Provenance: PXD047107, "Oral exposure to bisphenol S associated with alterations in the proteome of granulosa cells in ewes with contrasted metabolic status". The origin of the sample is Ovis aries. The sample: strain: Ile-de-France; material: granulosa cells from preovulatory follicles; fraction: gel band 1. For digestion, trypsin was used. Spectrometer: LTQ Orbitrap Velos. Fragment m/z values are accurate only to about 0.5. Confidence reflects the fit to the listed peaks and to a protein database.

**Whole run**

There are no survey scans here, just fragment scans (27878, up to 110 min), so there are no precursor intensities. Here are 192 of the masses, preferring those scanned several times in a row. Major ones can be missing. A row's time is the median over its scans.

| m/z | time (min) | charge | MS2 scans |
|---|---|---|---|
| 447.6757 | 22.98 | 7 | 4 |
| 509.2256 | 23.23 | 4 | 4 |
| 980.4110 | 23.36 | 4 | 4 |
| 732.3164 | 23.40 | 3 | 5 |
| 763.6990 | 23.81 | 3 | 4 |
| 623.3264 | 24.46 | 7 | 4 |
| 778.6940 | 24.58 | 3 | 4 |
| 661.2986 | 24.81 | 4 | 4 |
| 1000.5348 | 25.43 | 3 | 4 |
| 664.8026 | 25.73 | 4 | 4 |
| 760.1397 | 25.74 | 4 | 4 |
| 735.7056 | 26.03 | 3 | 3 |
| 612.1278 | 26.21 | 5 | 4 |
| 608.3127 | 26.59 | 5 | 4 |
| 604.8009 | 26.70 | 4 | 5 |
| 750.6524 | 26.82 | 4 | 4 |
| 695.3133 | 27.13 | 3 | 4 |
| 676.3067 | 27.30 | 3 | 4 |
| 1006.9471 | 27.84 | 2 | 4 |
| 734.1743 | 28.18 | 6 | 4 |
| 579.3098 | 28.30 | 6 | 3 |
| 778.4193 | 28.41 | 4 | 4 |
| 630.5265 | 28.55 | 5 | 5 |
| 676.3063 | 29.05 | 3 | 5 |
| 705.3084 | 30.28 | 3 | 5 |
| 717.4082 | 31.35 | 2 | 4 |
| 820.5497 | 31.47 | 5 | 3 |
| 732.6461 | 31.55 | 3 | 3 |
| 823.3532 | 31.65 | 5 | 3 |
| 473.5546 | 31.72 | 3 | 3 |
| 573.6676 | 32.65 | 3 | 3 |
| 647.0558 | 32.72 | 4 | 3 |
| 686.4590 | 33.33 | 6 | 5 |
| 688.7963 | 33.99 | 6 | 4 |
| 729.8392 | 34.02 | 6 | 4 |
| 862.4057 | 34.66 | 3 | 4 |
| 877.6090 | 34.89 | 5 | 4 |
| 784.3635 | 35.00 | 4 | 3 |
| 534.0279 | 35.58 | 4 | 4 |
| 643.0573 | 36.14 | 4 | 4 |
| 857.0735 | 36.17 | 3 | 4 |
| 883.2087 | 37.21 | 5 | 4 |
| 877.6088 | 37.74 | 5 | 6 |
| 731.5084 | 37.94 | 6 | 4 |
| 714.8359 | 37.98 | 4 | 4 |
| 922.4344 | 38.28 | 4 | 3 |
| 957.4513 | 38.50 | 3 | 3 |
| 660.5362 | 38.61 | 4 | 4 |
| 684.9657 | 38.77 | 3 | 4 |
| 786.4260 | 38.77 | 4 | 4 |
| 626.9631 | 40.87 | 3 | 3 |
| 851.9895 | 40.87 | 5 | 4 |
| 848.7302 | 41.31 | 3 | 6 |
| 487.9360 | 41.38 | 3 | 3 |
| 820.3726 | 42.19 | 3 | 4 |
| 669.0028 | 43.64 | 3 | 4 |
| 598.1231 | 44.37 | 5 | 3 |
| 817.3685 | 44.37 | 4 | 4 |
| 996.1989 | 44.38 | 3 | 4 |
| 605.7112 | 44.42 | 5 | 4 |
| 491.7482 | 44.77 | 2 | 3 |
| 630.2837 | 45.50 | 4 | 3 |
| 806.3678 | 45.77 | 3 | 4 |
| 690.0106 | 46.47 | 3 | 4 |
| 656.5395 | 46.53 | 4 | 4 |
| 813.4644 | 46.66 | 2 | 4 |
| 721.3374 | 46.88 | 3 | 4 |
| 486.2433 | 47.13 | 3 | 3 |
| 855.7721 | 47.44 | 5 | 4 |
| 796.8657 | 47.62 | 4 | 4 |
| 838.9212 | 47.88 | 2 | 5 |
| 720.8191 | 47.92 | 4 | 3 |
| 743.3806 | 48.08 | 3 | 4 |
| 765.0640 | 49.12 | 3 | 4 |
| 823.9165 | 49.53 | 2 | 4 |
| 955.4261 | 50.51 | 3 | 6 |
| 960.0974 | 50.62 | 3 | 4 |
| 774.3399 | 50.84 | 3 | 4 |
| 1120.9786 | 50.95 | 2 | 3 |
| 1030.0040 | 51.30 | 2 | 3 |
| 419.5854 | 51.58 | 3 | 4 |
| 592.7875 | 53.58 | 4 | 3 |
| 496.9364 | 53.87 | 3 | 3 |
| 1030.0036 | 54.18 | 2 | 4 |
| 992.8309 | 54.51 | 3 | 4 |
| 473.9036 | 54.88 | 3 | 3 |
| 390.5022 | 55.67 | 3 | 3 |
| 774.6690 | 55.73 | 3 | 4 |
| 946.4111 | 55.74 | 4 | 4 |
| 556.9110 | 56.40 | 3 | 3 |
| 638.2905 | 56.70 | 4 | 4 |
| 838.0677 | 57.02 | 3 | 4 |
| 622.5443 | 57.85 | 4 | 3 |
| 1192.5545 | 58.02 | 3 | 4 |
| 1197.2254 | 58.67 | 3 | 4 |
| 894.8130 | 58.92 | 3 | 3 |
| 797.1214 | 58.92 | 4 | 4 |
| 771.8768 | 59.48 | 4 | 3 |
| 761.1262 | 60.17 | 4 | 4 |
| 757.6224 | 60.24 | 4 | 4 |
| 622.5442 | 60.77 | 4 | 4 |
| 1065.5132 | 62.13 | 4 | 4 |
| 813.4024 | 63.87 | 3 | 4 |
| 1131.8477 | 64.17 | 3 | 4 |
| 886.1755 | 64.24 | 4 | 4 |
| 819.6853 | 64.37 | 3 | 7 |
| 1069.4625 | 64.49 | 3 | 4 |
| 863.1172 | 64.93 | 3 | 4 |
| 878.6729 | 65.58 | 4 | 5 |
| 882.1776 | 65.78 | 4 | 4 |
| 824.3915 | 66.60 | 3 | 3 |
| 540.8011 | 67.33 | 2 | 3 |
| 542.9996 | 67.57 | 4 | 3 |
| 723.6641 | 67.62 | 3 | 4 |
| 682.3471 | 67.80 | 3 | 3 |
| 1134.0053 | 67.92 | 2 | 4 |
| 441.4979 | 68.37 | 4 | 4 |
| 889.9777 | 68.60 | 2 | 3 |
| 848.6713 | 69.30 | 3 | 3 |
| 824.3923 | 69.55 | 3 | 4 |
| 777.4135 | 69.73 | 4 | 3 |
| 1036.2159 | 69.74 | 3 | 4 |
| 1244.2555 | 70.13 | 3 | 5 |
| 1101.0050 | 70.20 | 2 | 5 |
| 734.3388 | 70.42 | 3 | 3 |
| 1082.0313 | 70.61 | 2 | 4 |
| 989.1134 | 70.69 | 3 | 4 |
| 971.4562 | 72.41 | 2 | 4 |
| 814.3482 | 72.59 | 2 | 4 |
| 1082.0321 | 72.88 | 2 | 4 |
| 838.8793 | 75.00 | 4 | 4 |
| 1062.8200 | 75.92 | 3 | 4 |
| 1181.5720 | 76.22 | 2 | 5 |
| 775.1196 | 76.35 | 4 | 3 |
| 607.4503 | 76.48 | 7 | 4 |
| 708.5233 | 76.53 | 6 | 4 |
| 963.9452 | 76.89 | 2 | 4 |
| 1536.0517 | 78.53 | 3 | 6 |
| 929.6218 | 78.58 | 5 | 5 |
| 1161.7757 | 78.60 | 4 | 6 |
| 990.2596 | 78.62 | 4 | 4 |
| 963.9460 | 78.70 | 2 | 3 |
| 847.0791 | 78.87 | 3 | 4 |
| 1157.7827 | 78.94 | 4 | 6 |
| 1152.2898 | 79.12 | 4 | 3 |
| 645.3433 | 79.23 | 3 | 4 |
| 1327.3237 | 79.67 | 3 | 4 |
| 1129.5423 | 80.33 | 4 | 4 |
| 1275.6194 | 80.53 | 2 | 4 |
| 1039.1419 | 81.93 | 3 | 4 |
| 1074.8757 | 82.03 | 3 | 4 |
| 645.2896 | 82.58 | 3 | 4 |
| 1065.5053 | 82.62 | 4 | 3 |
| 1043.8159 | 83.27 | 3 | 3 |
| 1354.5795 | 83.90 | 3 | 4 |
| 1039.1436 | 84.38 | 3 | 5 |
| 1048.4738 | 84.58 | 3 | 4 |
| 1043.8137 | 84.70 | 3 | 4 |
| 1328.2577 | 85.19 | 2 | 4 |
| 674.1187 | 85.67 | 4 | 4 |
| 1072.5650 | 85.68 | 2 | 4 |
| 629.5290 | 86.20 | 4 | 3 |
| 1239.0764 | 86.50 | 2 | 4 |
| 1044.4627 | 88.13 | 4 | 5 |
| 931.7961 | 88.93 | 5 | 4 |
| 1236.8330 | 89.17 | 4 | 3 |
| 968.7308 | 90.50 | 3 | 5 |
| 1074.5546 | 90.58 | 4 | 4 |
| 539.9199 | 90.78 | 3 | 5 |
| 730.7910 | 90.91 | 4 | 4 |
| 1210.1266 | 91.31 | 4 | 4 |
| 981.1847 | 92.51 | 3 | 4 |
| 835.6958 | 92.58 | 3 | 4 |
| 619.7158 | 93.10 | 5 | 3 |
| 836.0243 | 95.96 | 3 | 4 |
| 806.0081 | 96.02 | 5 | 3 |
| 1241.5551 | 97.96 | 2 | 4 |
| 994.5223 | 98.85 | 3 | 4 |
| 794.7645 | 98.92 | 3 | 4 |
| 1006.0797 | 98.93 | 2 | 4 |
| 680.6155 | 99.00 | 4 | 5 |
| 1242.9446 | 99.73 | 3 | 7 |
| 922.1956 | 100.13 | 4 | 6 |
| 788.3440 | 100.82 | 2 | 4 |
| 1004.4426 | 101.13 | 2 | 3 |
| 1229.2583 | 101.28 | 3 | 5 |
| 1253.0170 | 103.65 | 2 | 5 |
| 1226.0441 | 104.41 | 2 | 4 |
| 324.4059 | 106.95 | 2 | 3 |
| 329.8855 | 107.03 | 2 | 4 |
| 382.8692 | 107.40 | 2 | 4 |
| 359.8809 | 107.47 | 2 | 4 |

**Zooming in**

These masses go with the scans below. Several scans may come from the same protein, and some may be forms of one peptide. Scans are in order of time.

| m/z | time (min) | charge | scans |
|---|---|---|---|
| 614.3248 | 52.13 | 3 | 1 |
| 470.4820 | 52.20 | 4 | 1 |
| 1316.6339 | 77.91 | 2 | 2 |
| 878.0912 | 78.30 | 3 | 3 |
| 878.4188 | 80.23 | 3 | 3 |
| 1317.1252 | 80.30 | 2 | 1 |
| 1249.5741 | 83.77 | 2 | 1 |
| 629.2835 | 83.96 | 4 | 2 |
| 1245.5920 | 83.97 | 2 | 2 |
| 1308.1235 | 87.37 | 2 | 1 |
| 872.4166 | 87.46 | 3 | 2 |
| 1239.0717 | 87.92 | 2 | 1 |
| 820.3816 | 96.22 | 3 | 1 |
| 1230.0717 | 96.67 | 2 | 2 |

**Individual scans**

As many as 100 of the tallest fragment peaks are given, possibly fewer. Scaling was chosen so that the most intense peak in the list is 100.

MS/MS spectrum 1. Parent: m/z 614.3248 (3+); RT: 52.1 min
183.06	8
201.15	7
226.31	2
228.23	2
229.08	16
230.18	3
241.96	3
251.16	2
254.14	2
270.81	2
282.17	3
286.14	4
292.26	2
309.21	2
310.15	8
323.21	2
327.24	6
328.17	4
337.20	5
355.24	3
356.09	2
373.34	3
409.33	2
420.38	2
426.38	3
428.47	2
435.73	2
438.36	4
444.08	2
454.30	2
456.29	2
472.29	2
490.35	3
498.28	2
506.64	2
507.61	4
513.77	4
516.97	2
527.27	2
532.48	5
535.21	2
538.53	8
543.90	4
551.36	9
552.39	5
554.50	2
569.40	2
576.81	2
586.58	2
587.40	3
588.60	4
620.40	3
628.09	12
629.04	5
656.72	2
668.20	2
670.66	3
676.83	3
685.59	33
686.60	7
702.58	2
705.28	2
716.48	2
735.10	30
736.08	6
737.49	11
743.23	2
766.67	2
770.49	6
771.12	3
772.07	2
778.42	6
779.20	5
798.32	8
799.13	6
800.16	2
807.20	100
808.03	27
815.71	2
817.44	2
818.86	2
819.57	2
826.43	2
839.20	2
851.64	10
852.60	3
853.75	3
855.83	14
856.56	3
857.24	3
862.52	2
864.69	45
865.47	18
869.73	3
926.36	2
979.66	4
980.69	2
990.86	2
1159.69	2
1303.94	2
Candidates, best first:
1. LDGSVDFKKNWIQYK [0.99]
Protein: Fibrinogen gamma chain (FGG, A0AC11BYL8)
Peak identities: {"201.15": "a2", "229.08": "b2", "286.14": "b3", "310.15": "y2", "355.24": "b4-H2O", "373.34": "b4", "438.36": "y3", "472.29": "b5", "538.53": "y13(3+)", "551.36": "y4", "554.50": "y8(2+)", "587.40": "b6", "628.09": "y9(2+)", "685.59": "y10(2+)", "735.10": "y11(2+)", "737.49": "y5", "778.42": "y12(2+)", "807.20": "y13(2+)", "851.64": "y6", "852.60": "y6 iso1", "855.83": "y14-H2O(2+) or y14-NH3(2+)", "864.69": "y14(2+)", "979.66": "y7", "980.69": "y7 iso1"}

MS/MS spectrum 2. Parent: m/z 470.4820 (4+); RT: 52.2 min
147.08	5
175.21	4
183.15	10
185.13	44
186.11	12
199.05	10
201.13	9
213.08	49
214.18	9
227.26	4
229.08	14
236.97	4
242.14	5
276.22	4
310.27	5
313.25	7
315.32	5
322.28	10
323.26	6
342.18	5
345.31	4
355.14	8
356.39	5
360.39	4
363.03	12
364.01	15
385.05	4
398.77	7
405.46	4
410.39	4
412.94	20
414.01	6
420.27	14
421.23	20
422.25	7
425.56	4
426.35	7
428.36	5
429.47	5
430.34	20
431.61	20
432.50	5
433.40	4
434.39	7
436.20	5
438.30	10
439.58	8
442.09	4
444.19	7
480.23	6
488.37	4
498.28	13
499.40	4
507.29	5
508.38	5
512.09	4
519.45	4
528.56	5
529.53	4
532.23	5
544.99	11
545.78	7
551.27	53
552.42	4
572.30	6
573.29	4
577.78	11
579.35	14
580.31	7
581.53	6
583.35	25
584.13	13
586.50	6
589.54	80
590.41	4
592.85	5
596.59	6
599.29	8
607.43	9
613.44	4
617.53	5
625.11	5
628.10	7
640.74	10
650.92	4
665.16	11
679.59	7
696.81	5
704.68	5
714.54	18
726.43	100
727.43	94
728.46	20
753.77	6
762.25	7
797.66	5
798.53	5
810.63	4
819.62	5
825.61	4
Compared with scan 1, the neutral mass is about 37.95 Da heavier. Shared peaks include scan 1's b2, y2, y3 and y4. Shifted by that mass: scan 1's b6 to 625.11.
Candidates, best first:
1. LDGSVDFKKNWIQYK with a calcium ion in place of two protons (+37.947 Da) (unlocalised) [0.90]
Protein: Fibrinogen gamma chain (FGG, A0AC11BYL8)
Peak identities: {"147.08": "y1", "201.13": "a2", "229.08": "b2", "310.27": "y2", "420.27": "y3-H2O", "421.23": "y3-NH3", "422.25": "y3-NH3 iso1", "438.30": "y3", "551.27": "y4", "552.42": "y4 iso1", "589.54": "y14(3+)", "625.11": "b6", "665.16": "b11(2+)"}

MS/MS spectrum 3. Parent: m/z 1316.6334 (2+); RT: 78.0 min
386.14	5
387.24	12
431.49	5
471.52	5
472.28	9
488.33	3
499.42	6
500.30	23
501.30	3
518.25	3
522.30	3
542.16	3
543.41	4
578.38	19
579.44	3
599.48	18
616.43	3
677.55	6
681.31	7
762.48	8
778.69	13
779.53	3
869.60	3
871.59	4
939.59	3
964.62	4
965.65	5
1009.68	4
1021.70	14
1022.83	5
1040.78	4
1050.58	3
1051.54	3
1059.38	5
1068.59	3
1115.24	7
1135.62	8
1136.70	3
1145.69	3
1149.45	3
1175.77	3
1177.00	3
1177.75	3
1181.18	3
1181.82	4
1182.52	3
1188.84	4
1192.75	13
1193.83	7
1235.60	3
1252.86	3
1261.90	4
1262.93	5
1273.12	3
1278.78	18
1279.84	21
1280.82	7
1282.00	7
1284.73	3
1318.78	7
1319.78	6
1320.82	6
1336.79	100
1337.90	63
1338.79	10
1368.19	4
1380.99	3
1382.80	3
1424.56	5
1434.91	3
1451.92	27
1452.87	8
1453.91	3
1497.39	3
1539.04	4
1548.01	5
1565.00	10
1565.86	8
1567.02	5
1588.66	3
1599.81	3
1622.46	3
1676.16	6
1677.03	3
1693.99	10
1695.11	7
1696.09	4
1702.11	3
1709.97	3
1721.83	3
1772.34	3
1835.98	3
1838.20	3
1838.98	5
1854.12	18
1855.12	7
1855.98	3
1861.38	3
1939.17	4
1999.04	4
Candidates, best first:
1. QQFLVYC(+57.02)EIDGSGNGWTVFQKR [0.99]
Protein: Fibrinogen gamma chain (FGG, A0AC11BYL8)
Peak identities: {"387.24": "b3-NH3", "431.49": "y3", "499.42": "b4-H2O", "500.30": "b4-NH3", "501.30": "b4-NH3 iso1", "578.38": "y4", "579.44": "y4 iso1", "599.48": "b5-NH3", "616.43": "b5", "677.55": "y5", "762.48": "b6-NH3", "778.69": "y6", "939.59": "b7", "964.62": "y7", "1021.70": "y8", "1022.83": "y8 iso1", "1040.78": "a8", "1050.58": "b8-H2O", "1068.59": "b8", "1115.24": "y19(2+)", "1135.62": "y9", "1136.70": "y9 iso1", "1175.77": "y10-NH3", "1181.82": "b9", "1188.84": "y20(2+)", "1192.75": "y10", "1193.83": "y10 iso1", "1252.86": "y21(2+)", "1261.90": "y11-H2O", "1278.78": "b10-H2O", "1279.84": "y11", "1280.82": "y11 iso1", "1318.78": "y12-H2O", "1336.79": "y12", "1337.90": "y12 iso1", "1434.91": "y13-NH3", "1451.92": "y13", "1452.87": "y13 iso1", "1548.01": "y14-NH3", "1565.00": "y14", "1565.86": "y14 iso1", "1693.99": "y15", "1695.11": "y15 iso1", "1835.98": "y16-H2O", "1854.12": "y16", "1999.04": "y17-H2O"}

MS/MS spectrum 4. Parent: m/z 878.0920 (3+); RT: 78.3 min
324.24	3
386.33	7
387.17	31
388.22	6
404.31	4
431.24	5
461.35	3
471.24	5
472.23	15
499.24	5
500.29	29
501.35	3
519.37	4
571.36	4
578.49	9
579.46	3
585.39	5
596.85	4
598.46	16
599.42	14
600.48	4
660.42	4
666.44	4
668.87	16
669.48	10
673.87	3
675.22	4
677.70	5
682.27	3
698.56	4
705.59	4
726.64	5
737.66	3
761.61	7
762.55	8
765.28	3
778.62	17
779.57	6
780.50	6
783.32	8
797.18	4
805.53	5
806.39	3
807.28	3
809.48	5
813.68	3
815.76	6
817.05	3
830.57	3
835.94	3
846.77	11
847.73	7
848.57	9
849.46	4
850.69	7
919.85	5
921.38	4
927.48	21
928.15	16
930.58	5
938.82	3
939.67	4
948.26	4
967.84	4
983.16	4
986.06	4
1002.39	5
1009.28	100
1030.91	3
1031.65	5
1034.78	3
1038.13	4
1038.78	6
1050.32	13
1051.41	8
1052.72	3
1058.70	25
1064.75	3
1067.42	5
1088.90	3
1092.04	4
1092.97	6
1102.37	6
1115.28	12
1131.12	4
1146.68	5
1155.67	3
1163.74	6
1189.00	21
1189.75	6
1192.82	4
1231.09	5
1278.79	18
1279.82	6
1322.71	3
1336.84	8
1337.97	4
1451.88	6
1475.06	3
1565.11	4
Same neutral mass as scan 3, at another charge and at about the same time. Shared peaks include that scan's b7, y4, y6, y10, y12, y13, y19(2+) and y20(2+).
Candidates, best first:
1. QQFLVYC(+57.02)EIDGSGNGWTVFQKR [0.99]
Protein: Fibrinogen gamma chain (FGG, A0AC11BYL8)
Peak identities: {"386.33": "b3-H2O", "387.17": "b3-NH3", "388.22": "b3-NH3 iso1", "404.31": "b3", "500.29": "b4-NH3", "501.35": "b4-NH3 iso1", "578.49": "y4", "579.46": "y4 iso1", "598.46": "b5-H2O", "726.64": "y13(2+)", "762.55": "b6-NH3", "778.62": "y6", "927.48": "y16(2+)", "939.67": "b7", "1009.28": "y17(2+)", "1058.70": "y18(2+)", "1115.28": "y19(2+)", "1189.00": "y20(2+)", "1192.82": "y10", "1278.79": "b10-H2O", "1336.84": "y12", "1337.97": "y12 iso1", "1451.88": "y13"}

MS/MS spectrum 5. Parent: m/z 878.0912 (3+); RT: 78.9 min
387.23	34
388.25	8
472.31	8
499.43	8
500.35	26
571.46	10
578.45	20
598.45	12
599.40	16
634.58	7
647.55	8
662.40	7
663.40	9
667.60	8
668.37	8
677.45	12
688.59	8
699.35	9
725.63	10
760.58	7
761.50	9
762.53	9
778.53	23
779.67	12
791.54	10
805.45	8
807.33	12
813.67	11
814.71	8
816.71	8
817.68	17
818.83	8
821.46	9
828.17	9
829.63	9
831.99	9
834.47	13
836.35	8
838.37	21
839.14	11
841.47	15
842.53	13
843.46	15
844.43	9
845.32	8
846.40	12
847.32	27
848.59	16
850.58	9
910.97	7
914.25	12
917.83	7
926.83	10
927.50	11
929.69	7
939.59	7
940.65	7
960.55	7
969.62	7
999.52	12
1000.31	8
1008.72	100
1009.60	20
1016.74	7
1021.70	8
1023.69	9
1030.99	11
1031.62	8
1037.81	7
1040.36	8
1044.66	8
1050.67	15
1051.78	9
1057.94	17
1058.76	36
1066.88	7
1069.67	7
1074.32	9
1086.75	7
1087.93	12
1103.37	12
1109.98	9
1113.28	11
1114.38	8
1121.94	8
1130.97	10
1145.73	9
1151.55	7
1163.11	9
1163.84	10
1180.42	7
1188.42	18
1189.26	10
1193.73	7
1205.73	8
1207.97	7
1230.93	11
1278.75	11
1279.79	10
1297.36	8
The same neutral mass as scan 3, in a different charge state. The peaks in common include that scan's b7, y4, y5, y6 and y8.
Candidates, best first:
1. QQFLVYC(+57.02)EIDGSGNGWTVFQKR [0.99]
Protein: Fibrinogen gamma chain (FGG, A0AC11BYL8)
Peak identities: {"387.23": "b3-NH3", "388.25": "b3-NH3 iso1", "499.43": "b4-H2O", "500.35": "b4-NH3", "578.45": "y4", "598.45": "b5-H2O", "599.40": "b5-NH3", "677.45": "y5", "760.58": "y6-H2O", "761.50": "b6-H2O or y6-NH3", "778.53": "y6", "779.67": "y6 iso1", "927.50": "y16(2+)", "939.59": "b7", "969.62": "b17-H2O(2+)", "1008.72": "y17(2+)", "1021.70": "y8", "1058.76": "y18(2+)", "1278.75": "b10-H2O"}

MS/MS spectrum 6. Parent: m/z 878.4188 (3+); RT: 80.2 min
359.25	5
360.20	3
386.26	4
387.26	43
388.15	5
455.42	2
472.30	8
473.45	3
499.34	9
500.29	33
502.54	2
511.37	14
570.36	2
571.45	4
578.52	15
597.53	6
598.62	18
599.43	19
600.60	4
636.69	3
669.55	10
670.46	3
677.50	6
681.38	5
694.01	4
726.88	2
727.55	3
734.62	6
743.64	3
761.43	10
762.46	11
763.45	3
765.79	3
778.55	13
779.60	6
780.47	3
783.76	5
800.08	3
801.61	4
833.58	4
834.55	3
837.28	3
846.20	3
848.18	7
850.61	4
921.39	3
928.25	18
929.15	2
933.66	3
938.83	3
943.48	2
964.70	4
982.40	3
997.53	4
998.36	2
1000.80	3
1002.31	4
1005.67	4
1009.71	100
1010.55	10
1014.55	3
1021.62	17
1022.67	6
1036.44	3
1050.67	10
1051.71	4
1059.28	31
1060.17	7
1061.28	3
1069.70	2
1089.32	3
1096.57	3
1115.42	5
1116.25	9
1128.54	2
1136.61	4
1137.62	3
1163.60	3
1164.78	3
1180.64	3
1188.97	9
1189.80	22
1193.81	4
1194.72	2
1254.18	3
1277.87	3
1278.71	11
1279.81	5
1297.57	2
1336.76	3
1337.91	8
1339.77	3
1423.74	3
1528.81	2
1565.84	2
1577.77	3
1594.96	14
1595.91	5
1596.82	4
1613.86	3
Compared with scan 4, this peptide measures about 0.98 Da heavier. Shared peaks include scan 4's y4, y6, y17(2+) and y20(2+).
Candidates, best first:
1. QQFLVYC(+57.02)EIDGSGN(+0.98)GWTVFQKR [0.98]
Protein: Fibrinogen gamma chain (FGG, A0AC11BYL8)
Peak identities: {"386.26": "b3-H2O", "387.26": "b3-NH3", "388.15": "b3-NH3 iso1", "499.34": "b4-H2O", "500.29": "b4-NH3", "511.37": "y8(2+)", "578.52": "y4", "598.62": "b5-H2O", "599.43": "b5-NH3", "600.60": "b5-NH3 iso1", "669.55": "y12(2+)", "761.43": "b6-H2O or y6-NH3", "762.46": "b6-NH3", "763.45": "b6-NH3 iso1", "778.55": "y6", "848.18": "y15(2+)", "928.25": "y16(2+)", "964.70": "y7", "1009.71": "y17(2+)", "1021.62": "y8", "1022.67": "y8 iso1", "1050.67": "b8-H2O or y18-NH3(2+)", "1059.28": "y18(2+)", "1136.61": "y9", "1137.62": "y9 iso1", "1188.97": "y20(2+)", "1193.81": "y10", "1194.72": "y10 iso1", "1278.71": "b10-H2O", "1279.81": "b10-H2O iso1", "1337.91": "y12", "1565.84": "y14"}

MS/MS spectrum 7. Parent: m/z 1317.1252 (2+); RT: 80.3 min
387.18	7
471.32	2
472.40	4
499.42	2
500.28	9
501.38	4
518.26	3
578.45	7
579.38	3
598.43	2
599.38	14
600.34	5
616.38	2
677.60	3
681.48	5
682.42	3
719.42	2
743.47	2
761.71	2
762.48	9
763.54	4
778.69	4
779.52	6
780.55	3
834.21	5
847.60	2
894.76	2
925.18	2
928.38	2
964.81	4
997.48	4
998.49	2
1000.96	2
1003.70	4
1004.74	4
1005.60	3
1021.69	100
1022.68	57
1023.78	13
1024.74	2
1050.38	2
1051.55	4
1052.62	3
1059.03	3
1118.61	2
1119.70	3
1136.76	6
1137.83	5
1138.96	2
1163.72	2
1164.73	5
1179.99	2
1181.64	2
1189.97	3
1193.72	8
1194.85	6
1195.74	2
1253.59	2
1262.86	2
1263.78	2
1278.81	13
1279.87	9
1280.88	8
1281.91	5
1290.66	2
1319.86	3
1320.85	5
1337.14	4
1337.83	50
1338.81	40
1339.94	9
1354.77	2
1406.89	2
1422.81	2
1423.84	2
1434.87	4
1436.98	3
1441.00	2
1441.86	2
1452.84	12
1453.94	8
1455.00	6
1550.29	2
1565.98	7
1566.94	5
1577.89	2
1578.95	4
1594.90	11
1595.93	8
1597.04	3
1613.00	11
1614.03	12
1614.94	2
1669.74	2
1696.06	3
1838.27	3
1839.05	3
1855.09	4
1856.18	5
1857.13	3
Same neutral mass as scan 6, at another charge and at about the same time. Recurring here: scan 6's y4, y6, y7, y8, y9, y10, y12 and y14.
Candidates, best first:
1. QQFLVYC(+57.02)EIDGSGN(+0.98)GWTVFQKR [0.99]
Protein: Fibrinogen gamma chain (FGG, A0AC11BYL8)
Peak identities: {"499.42": "b4-H2O", "500.28": "b4-NH3", "578.45": "y4", "579.38": "y4 iso1", "599.38": "b5-NH3", "600.34": "b5-NH3 iso1", "616.38": "b5", "677.60": "y5", "762.48": "b6-NH3", "763.54": "b6-NH3 iso1", "778.69": "y6", "779.52": "b6", "780.55": "b6 iso1", "964.81": "y7", "1003.70": "y8-H2O", "1004.74": "y8-NH3", "1005.60": "y8-NH3 iso1", "1021.69": "y8", "1022.68": "y8 iso1", "1051.55": "b8-NH3", "1052.62": "b8-NH3 iso1", "1119.70": "y9-NH3", "1136.76": "y9", "1137.83": "y9 iso1", "1163.72": "b9-H2O", "1164.73": "b9-NH3", "1181.64": "b9", "1193.72": "y10", "1194.85": "y10 iso1", "1262.86": "y11-H2O", "1278.81": "b10-H2O", "1279.87": "b10-H2O iso1", "1319.86": "y12-H2O", "1320.85": "y12-NH3", "1337.83": "y12", "1338.81": "y12 iso1", "1422.81": "b12-H2O", "1423.84": "b12-NH3", "1434.87": "y13-H2O", "1452.84": "y13", "1453.94": "y13 iso1", "1565.98": "y14", "1566.94": "y14 iso1", "1594.90": "b14-H2O", "1595.93": "b14-H2O iso1", "1613.00": "b14", "1614.03": "b14 iso1", "1669.74": "b15", "1855.09": "y16"}

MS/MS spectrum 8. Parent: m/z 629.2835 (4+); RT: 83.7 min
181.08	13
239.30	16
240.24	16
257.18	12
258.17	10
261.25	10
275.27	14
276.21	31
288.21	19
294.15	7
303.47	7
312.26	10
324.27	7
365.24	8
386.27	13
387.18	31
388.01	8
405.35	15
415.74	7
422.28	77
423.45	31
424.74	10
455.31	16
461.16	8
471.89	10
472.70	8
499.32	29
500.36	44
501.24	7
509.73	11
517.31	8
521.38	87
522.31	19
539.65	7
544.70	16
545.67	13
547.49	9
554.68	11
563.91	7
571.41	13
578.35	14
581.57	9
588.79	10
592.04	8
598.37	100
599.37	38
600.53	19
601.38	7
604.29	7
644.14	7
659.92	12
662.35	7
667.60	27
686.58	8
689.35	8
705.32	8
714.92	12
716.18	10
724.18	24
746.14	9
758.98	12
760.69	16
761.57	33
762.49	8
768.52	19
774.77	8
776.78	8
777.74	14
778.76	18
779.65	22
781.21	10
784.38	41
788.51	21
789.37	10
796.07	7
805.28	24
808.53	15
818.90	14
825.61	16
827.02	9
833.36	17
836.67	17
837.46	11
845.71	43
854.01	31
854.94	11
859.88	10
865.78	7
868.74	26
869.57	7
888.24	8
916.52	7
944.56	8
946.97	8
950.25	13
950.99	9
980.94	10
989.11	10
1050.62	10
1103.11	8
Compared with scan 6, this peptide measures about 119.13 Da lighter. Shifted by that mass, divided by the ion's charge: scan 6's y15(2+) to 788.51 (y14(2+) here), y16(2+) to 868.74 (y15(2+) here), y17(2+) to 950.25 (y16(2+) here).
Candidates, best first:
1. QQFLVYC(+57.02)EIDGSGNGWTVFQK + a potassium ion in place of a proton (+37.956 Da) (site open) [0.90]
Protein: Fibrinogen gamma chain (FGG, A0AC11BYL8)
Peak identities: {"257.18": "b2", "275.27": "y2", "386.27": "b3-H2O", "387.18": "b3-NH3", "388.01": "b3-NH3 iso1", "422.28": "y3", "499.32": "b4-H2O", "500.36": "b4-NH3", "501.24": "b4-NH3 iso1", "517.31": "b4", "521.38": "y4", "522.31": "y4 iso1", "598.37": "b5-H2O", "599.37": "b5-H2O iso1", "604.29": "y5-H2O", "724.18": "y13(2+)", "768.52": "b13(2+)", "788.51": "y14(2+)", "808.53": "y6", "825.61": "b14(2+)", "854.01": "b15(2+)", "868.74": "y15(2+)", "946.97": "b16(2+)", "950.25": "y16(2+)", "1050.62": "b8-H2O"}

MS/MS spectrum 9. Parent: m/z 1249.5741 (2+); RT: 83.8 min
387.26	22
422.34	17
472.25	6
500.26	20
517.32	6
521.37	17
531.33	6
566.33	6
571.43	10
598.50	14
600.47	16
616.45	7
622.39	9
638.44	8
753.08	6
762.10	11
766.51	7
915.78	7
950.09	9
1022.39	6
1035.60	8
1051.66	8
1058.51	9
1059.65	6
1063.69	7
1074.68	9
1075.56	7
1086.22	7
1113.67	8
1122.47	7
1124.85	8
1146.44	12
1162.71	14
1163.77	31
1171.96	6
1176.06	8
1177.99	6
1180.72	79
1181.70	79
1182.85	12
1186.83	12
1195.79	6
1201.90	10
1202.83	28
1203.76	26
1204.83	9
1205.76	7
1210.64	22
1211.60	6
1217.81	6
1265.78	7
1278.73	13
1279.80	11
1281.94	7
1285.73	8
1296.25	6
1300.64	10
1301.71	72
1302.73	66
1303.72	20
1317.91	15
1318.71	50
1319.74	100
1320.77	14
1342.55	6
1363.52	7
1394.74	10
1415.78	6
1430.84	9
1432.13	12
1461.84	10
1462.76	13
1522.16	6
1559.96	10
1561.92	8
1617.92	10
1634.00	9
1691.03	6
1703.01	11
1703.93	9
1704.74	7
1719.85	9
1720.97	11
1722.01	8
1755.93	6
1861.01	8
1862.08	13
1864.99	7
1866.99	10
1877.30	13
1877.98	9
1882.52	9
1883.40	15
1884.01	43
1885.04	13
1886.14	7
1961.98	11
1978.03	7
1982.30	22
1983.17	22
Relative to scan 8, the neutral mass is about 15.97 Da lighter. Recurring here: that scan's b4, y3 and y4.
Candidates, best first:
1. QQFLVYC(+57.02)EIDGSGNGWTVFQK with a sodium ion in place of a proton (+21.982 Da) (unlocalised) [0.90]
Protein: Fibrinogen gamma chain (FGG, A0AC11BYL8)
Peak identities: {"387.26": "b3-NH3", "422.34": "y3", "517.32": "b4", "521.37": "y4", "598.50": "b5-H2O", "616.45": "b5", "622.39": "y5", "1051.66": "b8-NH3", "1162.71": "y11-H2O", "1163.77": "b9-H2O", "1180.72": "y11", "1181.70": "b9", "1182.85": "b9 iso1", "1300.64": "b10-H2O or y12-NH3", "1301.71": "b10-NH3", "1302.73": "b10-NH3 iso1", "1318.71": "b10", "1430.84": "y13", "1462.76": "b12", "1559.96": "y14", "1691.03": "b15", "1719.85": "y15", "1720.97": "y15 iso1", "1864.99": "y16-H2O", "1978.03": "b17"}

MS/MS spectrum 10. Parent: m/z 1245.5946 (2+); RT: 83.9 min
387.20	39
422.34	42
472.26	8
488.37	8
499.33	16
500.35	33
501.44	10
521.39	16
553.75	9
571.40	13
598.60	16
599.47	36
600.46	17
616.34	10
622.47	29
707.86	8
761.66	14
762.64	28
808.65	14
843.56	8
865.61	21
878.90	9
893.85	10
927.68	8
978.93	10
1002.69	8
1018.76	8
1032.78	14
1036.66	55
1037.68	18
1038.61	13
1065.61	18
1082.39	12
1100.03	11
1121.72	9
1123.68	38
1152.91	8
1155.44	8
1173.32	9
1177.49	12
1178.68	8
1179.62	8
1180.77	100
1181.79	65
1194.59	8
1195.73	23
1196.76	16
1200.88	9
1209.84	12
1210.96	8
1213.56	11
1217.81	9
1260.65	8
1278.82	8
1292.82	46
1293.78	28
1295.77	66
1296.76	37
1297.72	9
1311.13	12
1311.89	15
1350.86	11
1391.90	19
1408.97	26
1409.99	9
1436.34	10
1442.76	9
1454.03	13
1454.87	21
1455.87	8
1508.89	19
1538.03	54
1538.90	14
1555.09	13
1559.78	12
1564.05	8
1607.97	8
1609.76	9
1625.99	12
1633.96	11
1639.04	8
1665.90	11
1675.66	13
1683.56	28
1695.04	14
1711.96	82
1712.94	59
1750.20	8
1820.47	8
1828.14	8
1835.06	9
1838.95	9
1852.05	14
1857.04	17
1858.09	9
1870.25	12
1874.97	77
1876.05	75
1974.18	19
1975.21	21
Relative to scan 9, this peptide measures about 7.96 Da lighter. The peaks in common include that scan's b5, y3, y4, y5 and y11. Shifted by that mass: that scan's b12 to 1454.87, y15 to 1711.96.
Candidates, best first:
1. QQFLVYC(+71.04)EIDGSGNGWTVFQK [0.90]
Protein: Fibrinogen gamma chain (FGG, A0AC11BYL8)
Peak identities: {"422.34": "y3", "499.33": "b4-H2O", "500.35": "b4-NH3", "501.44": "b4-NH3 iso1", "521.39": "y4", "599.47": "b5-NH3", "600.46": "b5-NH3 iso1", "616.34": "b5", "622.47": "y5", "808.65": "y6", "865.61": "y7", "1018.76": "y9-H2O", "1036.66": "y9", "1037.68": "y9 iso1", "1065.61": "b8-NH3", "1123.68": "y10", "1180.77": "y11", "1181.79": "y11 iso1", "1195.73": "b9", "1196.76": "b9 iso1", "1292.82": "b10-H2O", "1293.78": "b10-H2O iso1", "1295.77": "y12", "1296.76": "y12 iso1", "1408.97": "y13", "1409.99": "y13 iso1", "1454.87": "b12", "1455.87": "b12 iso1", "1538.03": "y14", "1538.90": "y14 iso1", "1625.99": "b14", "1665.90": "b15-NH3", "1711.96": "y15", "1712.94": "y15 iso1", "1874.97": "y16", "1876.05": "y16 iso1", "1974.18": "y17", "1975.21": "y17 iso1"}

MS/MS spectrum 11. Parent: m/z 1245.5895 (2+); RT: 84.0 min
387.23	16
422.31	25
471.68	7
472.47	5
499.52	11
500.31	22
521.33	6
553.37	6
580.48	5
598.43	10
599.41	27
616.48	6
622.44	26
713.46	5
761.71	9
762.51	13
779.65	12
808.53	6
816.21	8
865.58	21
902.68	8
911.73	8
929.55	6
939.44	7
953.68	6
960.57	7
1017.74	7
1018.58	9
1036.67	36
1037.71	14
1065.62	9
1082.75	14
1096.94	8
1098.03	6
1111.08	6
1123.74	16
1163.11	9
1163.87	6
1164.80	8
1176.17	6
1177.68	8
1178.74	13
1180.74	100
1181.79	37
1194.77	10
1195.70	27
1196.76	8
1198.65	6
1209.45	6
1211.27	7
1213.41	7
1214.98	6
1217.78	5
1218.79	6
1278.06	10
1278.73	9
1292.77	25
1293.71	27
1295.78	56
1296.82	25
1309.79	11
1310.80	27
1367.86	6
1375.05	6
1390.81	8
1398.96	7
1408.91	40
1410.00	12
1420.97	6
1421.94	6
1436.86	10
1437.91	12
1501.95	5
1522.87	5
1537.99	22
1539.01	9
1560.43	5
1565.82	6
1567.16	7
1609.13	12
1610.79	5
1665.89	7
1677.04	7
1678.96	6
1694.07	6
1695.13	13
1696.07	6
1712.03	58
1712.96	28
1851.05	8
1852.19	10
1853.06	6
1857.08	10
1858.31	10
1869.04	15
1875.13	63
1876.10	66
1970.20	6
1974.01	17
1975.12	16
The same precursor as scan 10 and at about the same time. Recurring here: scan 10's y10, y11, y12, y13, y14, y15, y16 and y17.
Candidates, best first:
1. QQFLVYC(+71.04)EIDGSGNGWTVFQK [0.90]
Protein: Fibrinogen gamma chain (FGG, A0AC11BYL8)
Peak identities: {"387.23": "b3-NH3", "422.31": "y3", "499.52": "b4-H2O", "500.31": "b4-NH3", "521.33": "y4", "598.43": "b5-H2O", "599.41": "b5-NH3", "616.48": "b5", "622.44": "y5", "761.71": "b6-H2O", "762.51": "b6-NH3", "779.65": "b6", "808.53": "y6", "865.58": "y7", "953.68": "b7", "1018.58": "y9-H2O", "1036.67": "y9", "1037.71": "y9 iso1", "1065.62": "b8-NH3", "1082.75": "b8", "1123.74": "y10", "1177.68": "b9-H2O", "1178.74": "b9-NH3", "1180.74": "y11", "1181.79": "y11 iso1", "1195.70": "b9", "1196.76": "b9 iso1", "1278.73": "y12-NH3", "1292.77": "b10-H2O", "1293.71": "b10-NH3", "1295.78": "y12", "1296.82": "y12 iso1", "1310.80": "b10", "1367.86": "b11", "1390.81": "y13-H2O", "1408.91": "y13", "1410.00": "y13 iso1", "1436.86": "b12-H2O", "1537.99": "y14", "1539.01": "y14 iso1", "1665.89": "b15-NH3", "1694.07": "y15-H2O", "1712.03": "y15", "1712.96": "y15 iso1", "1851.05": "b16-H2O", "1852.19": "b16-H2O iso1", "1857.08": "y16-H2O", "1869.04": "b16", "1875.13": "y16", "1876.10": "y16 iso1", "1974.01": "y17", "1975.12": "y17 iso1"}

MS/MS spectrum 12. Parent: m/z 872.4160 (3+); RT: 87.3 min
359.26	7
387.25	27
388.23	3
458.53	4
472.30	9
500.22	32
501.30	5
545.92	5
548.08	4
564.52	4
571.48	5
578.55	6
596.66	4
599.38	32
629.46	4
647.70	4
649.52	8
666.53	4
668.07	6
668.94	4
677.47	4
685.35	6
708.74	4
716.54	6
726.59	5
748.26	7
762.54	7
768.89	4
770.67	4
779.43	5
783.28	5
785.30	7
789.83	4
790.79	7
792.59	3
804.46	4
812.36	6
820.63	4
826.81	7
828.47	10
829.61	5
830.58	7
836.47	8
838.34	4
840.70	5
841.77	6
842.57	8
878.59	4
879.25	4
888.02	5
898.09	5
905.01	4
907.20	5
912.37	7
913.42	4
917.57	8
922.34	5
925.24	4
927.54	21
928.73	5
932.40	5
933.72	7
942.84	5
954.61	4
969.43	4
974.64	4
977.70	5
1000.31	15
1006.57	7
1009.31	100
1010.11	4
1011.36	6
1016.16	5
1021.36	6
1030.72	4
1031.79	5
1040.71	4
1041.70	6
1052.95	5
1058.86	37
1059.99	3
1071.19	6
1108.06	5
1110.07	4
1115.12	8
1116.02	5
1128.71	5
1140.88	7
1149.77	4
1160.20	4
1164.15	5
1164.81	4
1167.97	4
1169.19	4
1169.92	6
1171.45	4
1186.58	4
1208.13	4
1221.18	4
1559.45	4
Compared with scan 5, the neutral mass is about 17.03 Da lighter. The peaks in common include that scan's y4, y5, y16(2+) and y18(2+). Moved by the same mass: scan 5's b7 to 922.34.
Candidates, best first:
1. (-17.03)-QQFLVYC(+57.02)EIDGSGNGWTVFQKR [0.99]
Protein: Fibrinogen gamma chain (FGG, A0AC11BYL8)
Peak identities: {"359.26": "a3", "387.25": "b3", "388.23": "b3 iso1", "472.30": "a4", "500.22": "b4", "501.30": "b4 iso1", "578.55": "y4", "599.38": "b5", "677.47": "y5", "762.54": "b6", "922.34": "b7", "927.54": "y16(2+)", "1000.31": "y17-H2O(2+)", "1009.31": "y17(2+)", "1058.86": "y18(2+)", "1115.12": "y19(2+)"}

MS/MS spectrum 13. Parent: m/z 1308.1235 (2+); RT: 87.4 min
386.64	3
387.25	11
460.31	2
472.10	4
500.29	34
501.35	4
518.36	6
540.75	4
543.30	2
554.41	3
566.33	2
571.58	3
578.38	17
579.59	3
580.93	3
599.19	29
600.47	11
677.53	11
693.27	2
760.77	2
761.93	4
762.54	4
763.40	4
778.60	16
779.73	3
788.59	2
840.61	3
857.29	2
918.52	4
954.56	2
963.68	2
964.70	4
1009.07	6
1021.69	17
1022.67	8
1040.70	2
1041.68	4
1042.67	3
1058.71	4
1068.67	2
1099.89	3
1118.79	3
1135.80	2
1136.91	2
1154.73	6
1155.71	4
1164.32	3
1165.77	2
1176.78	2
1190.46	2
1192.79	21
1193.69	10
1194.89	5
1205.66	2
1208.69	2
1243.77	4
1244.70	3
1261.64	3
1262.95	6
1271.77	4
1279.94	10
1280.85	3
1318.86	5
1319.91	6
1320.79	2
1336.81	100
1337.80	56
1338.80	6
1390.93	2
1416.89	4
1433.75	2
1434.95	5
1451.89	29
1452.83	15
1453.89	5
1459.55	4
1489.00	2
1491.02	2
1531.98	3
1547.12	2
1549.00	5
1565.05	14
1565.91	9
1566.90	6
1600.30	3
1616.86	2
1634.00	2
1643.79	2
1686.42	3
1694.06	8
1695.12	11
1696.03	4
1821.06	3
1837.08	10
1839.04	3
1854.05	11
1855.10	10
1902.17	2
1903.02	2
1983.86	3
The same neutral mass as scan 12, in a different charge state and at about the same time. Shared peaks include scan 12's b3, b4, b5, b6, y4, y5 and y18(2+).
Candidates, best first:
1. (-17.03)-QQFLVYC(+57.02)EIDGSGNGWTVFQKR [0.99]
Protein: Fibrinogen gamma chain (FGG, A0AC11BYL8)
Peak identities: {"387.25": "b3", "500.29": "b4", "501.35": "b4 iso1", "571.58": "a5", "578.38": "y4", "599.19": "b5", "677.53": "y5", "762.54": "b6", "778.60": "y6", "779.73": "y6 iso1", "964.70": "y7", "1021.69": "y8", "1022.67": "y8 iso1", "1058.71": "y18(2+)", "1118.79": "y9-NH3", "1135.80": "y9", "1192.79": "y10", "1193.69": "y10 iso1", "1279.94": "y11", "1280.85": "y11 iso1", "1336.81": "y12", "1337.80": "y12 iso1", "1433.75": "y13-H2O", "1451.89": "y13", "1452.83": "y13 iso1", "1565.05": "y14", "1565.91": "y14 iso1", "1694.06": "y15", "1695.12": "y15 iso1", "1837.08": "y16-NH3", "1854.05": "y16", "1855.10": "y16 iso1"}

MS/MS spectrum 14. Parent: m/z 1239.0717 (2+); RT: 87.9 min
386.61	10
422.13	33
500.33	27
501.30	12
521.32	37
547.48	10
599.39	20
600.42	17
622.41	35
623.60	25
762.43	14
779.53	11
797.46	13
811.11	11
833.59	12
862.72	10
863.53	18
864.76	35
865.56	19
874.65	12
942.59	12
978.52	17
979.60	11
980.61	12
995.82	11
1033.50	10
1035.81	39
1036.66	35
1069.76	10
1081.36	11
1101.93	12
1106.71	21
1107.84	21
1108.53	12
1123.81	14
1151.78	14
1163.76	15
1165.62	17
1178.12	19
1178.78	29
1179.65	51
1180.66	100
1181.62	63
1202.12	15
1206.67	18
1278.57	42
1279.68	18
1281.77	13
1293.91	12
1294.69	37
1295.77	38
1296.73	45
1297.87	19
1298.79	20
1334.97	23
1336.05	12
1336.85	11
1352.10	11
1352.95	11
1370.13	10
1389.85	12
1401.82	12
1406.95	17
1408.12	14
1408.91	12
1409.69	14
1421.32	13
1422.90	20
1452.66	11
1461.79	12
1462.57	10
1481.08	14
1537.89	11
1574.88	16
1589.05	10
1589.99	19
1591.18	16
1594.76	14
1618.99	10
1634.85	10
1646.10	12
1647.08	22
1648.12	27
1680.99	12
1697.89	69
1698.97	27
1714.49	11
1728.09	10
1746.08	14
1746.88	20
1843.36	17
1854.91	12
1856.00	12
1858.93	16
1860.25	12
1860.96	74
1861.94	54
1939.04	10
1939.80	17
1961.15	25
Candidates, best first:
1. QQFLVYC(+57.02)EIDGSGNGWTVFQK via the M+1 peak [0.65]
2. QQ(+0.98)FLVYC(+57.02)EIDGSGNGWTVFQK [0.15]
3. Q(+0.98)QFLVYC(+57.02)EIDGSGNGWTVFQK [0.10]
Protein: Fibrinogen gamma chain (FGG, A0AC11BYL8)
Peak identities (first sequence): {"500.33": "b4-NH3", "501.30": "b4-NH3 iso1", "521.32": "y4", "599.39": "b5-NH3", "622.41": "y5", "762.43": "b6-NH3", "779.53": "b6", "865.56": "y7", "979.60": "y8", "980.61": "y17(2+)", "1036.66": "y9", "1180.66": "y11", "1295.77": "y12", "1296.73": "b10", "1297.87": "b10 iso1", "1537.89": "y14", "1594.76": "b14-NH3", "1697.89": "y15", "1698.97": "y15 iso1", "1854.91": "b16", "1856.00": "b16 iso1", "1860.96": "y16", "1861.94": "y16 iso1"}

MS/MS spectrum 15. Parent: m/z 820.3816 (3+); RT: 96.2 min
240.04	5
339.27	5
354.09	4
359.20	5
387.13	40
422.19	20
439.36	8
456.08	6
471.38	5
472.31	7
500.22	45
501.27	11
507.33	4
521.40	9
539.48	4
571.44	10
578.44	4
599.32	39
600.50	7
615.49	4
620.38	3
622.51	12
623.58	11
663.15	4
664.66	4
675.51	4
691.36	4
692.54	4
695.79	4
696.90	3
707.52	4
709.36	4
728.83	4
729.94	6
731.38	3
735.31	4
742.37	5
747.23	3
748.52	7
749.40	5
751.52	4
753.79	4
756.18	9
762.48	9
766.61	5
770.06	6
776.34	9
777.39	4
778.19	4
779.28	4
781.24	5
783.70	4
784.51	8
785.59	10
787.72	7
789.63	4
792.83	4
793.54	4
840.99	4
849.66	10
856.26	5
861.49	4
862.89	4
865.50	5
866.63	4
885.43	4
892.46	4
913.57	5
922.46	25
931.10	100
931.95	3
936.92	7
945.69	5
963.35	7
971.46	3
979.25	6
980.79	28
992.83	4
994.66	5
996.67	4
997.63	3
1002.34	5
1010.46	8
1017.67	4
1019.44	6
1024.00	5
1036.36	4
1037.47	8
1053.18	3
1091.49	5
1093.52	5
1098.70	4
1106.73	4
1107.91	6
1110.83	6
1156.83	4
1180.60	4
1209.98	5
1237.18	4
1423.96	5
Compared with scan 12, this peptide measures about 156.10 Da lighter. Recurring here: that scan's b3, b4, b5, b6 and b7. Moved by the same mass, divided by the ion's charge: that scan's y4 to 422.19 (y3 here), y5 to 521.40 (y4 here), y16(2+) to 849.66 (y15(2+) here), y17(2+) to 931.10 (y16(2+) here), y18(2+) to 980.79 (y17(2+) here).
Candidates, best first:
1. (-17.03)-QQFLVYC(+57.02)EIDGSGNGWTVFQK [0.99]
Protein: Fibrinogen gamma chain (FGG, A0AC11BYL8)
Peak identities: {"240.04": "b2", "359.20": "a3", "387.13": "b3", "422.19": "y3", "500.22": "b4", "501.27": "b4 iso1", "521.40": "y4", "571.44": "a5", "599.32": "b5", "600.50": "b5 iso1", "622.51": "y5", "762.48": "b6", "849.66": "y15(2+)", "865.50": "y7", "866.63": "y7 iso1", "922.46": "b7", "931.10": "y16(2+)", "980.79": "y17(2+)", "1010.46": "b18-H2O(2+)", "1037.47": "y18(2+)", "1180.60": "y11"}

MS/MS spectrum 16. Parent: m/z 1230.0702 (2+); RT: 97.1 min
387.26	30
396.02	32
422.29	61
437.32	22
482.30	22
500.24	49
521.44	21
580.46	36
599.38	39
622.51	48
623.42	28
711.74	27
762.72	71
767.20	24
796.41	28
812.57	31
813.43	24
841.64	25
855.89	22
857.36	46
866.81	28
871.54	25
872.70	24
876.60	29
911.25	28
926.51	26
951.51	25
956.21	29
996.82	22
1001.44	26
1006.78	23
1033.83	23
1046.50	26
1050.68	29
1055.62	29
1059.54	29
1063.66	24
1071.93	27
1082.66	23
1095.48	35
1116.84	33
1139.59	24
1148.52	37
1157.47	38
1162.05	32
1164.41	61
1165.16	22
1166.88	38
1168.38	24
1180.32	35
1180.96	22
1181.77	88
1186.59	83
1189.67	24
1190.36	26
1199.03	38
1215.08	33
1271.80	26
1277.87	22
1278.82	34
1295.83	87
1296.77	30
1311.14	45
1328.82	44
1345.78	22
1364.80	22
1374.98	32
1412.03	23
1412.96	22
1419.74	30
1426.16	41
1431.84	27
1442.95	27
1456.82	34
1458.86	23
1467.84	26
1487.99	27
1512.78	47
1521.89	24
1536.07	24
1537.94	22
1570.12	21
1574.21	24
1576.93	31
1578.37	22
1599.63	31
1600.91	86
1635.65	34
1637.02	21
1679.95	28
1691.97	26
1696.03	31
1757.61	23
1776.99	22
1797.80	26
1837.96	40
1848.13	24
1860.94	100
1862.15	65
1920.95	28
Same neutral mass as scan 15, in a different charge state. Shared peaks include that scan's b3, b4, b5, y3, y4 and y5.
Candidates, best first:
1. (-17.03)-QQFLVYC(+57.02)EIDGSGNGWTVFQK [0.99]
Protein: Fibrinogen gamma chain (FGG, A0AC11BYL8)
Peak identities: {"387.26": "b3", "422.29": "y3", "482.30": "b4-H2O", "500.24": "b4", "521.44": "y4", "599.38": "b5", "622.51": "y5", "1164.41": "b9", "1295.83": "y12", "1296.77": "y12 iso1", "1537.94": "y14", "1837.96": "b16", "1860.94": "y16", "1920.95": "b17-H2O"}

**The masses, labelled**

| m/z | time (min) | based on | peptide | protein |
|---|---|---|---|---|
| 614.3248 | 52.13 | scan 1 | LDGSVDFKKNWIQYK | FGG |
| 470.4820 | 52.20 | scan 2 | LDGSVDFKKNWIQYK and a calcium ion in place of two protons (+37.947 Da), position not fixed by the fragments | FGG |
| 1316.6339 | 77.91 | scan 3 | QQFLVYC(+57.02)EIDGSGNGWTVFQKR | FGG |
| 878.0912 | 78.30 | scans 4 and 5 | QQFLVYC(+57.02)EIDGSGNGWTVFQKR | FGG |
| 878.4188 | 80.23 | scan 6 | QQFLVYC(+57.02)EIDGSGN(+0.98)GWTVFQKR | FGG |
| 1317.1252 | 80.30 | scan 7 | QQFLVYC(+57.02)EIDGSGN(+0.98)GWTVFQKR | FGG |
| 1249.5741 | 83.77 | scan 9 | QQFLVYC(+57.02)EIDGSGNGWTVFQK with a sodium ion in place of a proton (+21.982 Da); the site is not settled | FGG |
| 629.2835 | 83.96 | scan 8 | QQFLVYC(+57.02)EIDGSGNGWTVFQK with a potassium ion in place of a proton (+37.956 Da); the site is not settled | FGG |
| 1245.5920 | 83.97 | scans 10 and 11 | QQFLVYC(+71.04)EIDGSGNGWTVFQK | FGG |
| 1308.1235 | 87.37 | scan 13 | (-17.03)-QQFLVYC(+57.02)EIDGSGNGWTVFQKR | FGG |
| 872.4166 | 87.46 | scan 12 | (-17.03)-QQFLVYC(+57.02)EIDGSGNGWTVFQKR | FGG |
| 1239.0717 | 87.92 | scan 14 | QQFLVYC(+57.02)EIDGSGNGWTVFQK via the M+1 peak (modification uncertain) | FGG |
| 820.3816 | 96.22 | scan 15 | (-17.03)-QQFLVYC(+57.02)EIDGSGNGWTVFQK | FGG |
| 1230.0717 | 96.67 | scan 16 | (-17.03)-QQFLVYC(+57.02)EIDGSGNGWTVFQK | FGG |

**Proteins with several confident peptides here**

- Scans 1, 2, 3, 4, 5, 6, 7, 8, 9, 10, 11, 12, 13, 14, 15 and 16: 3 peptides of Fibrinogen gamma chain (FGG, A0AC11BYL8). These scans cover residues 200-236 of its 434 residues.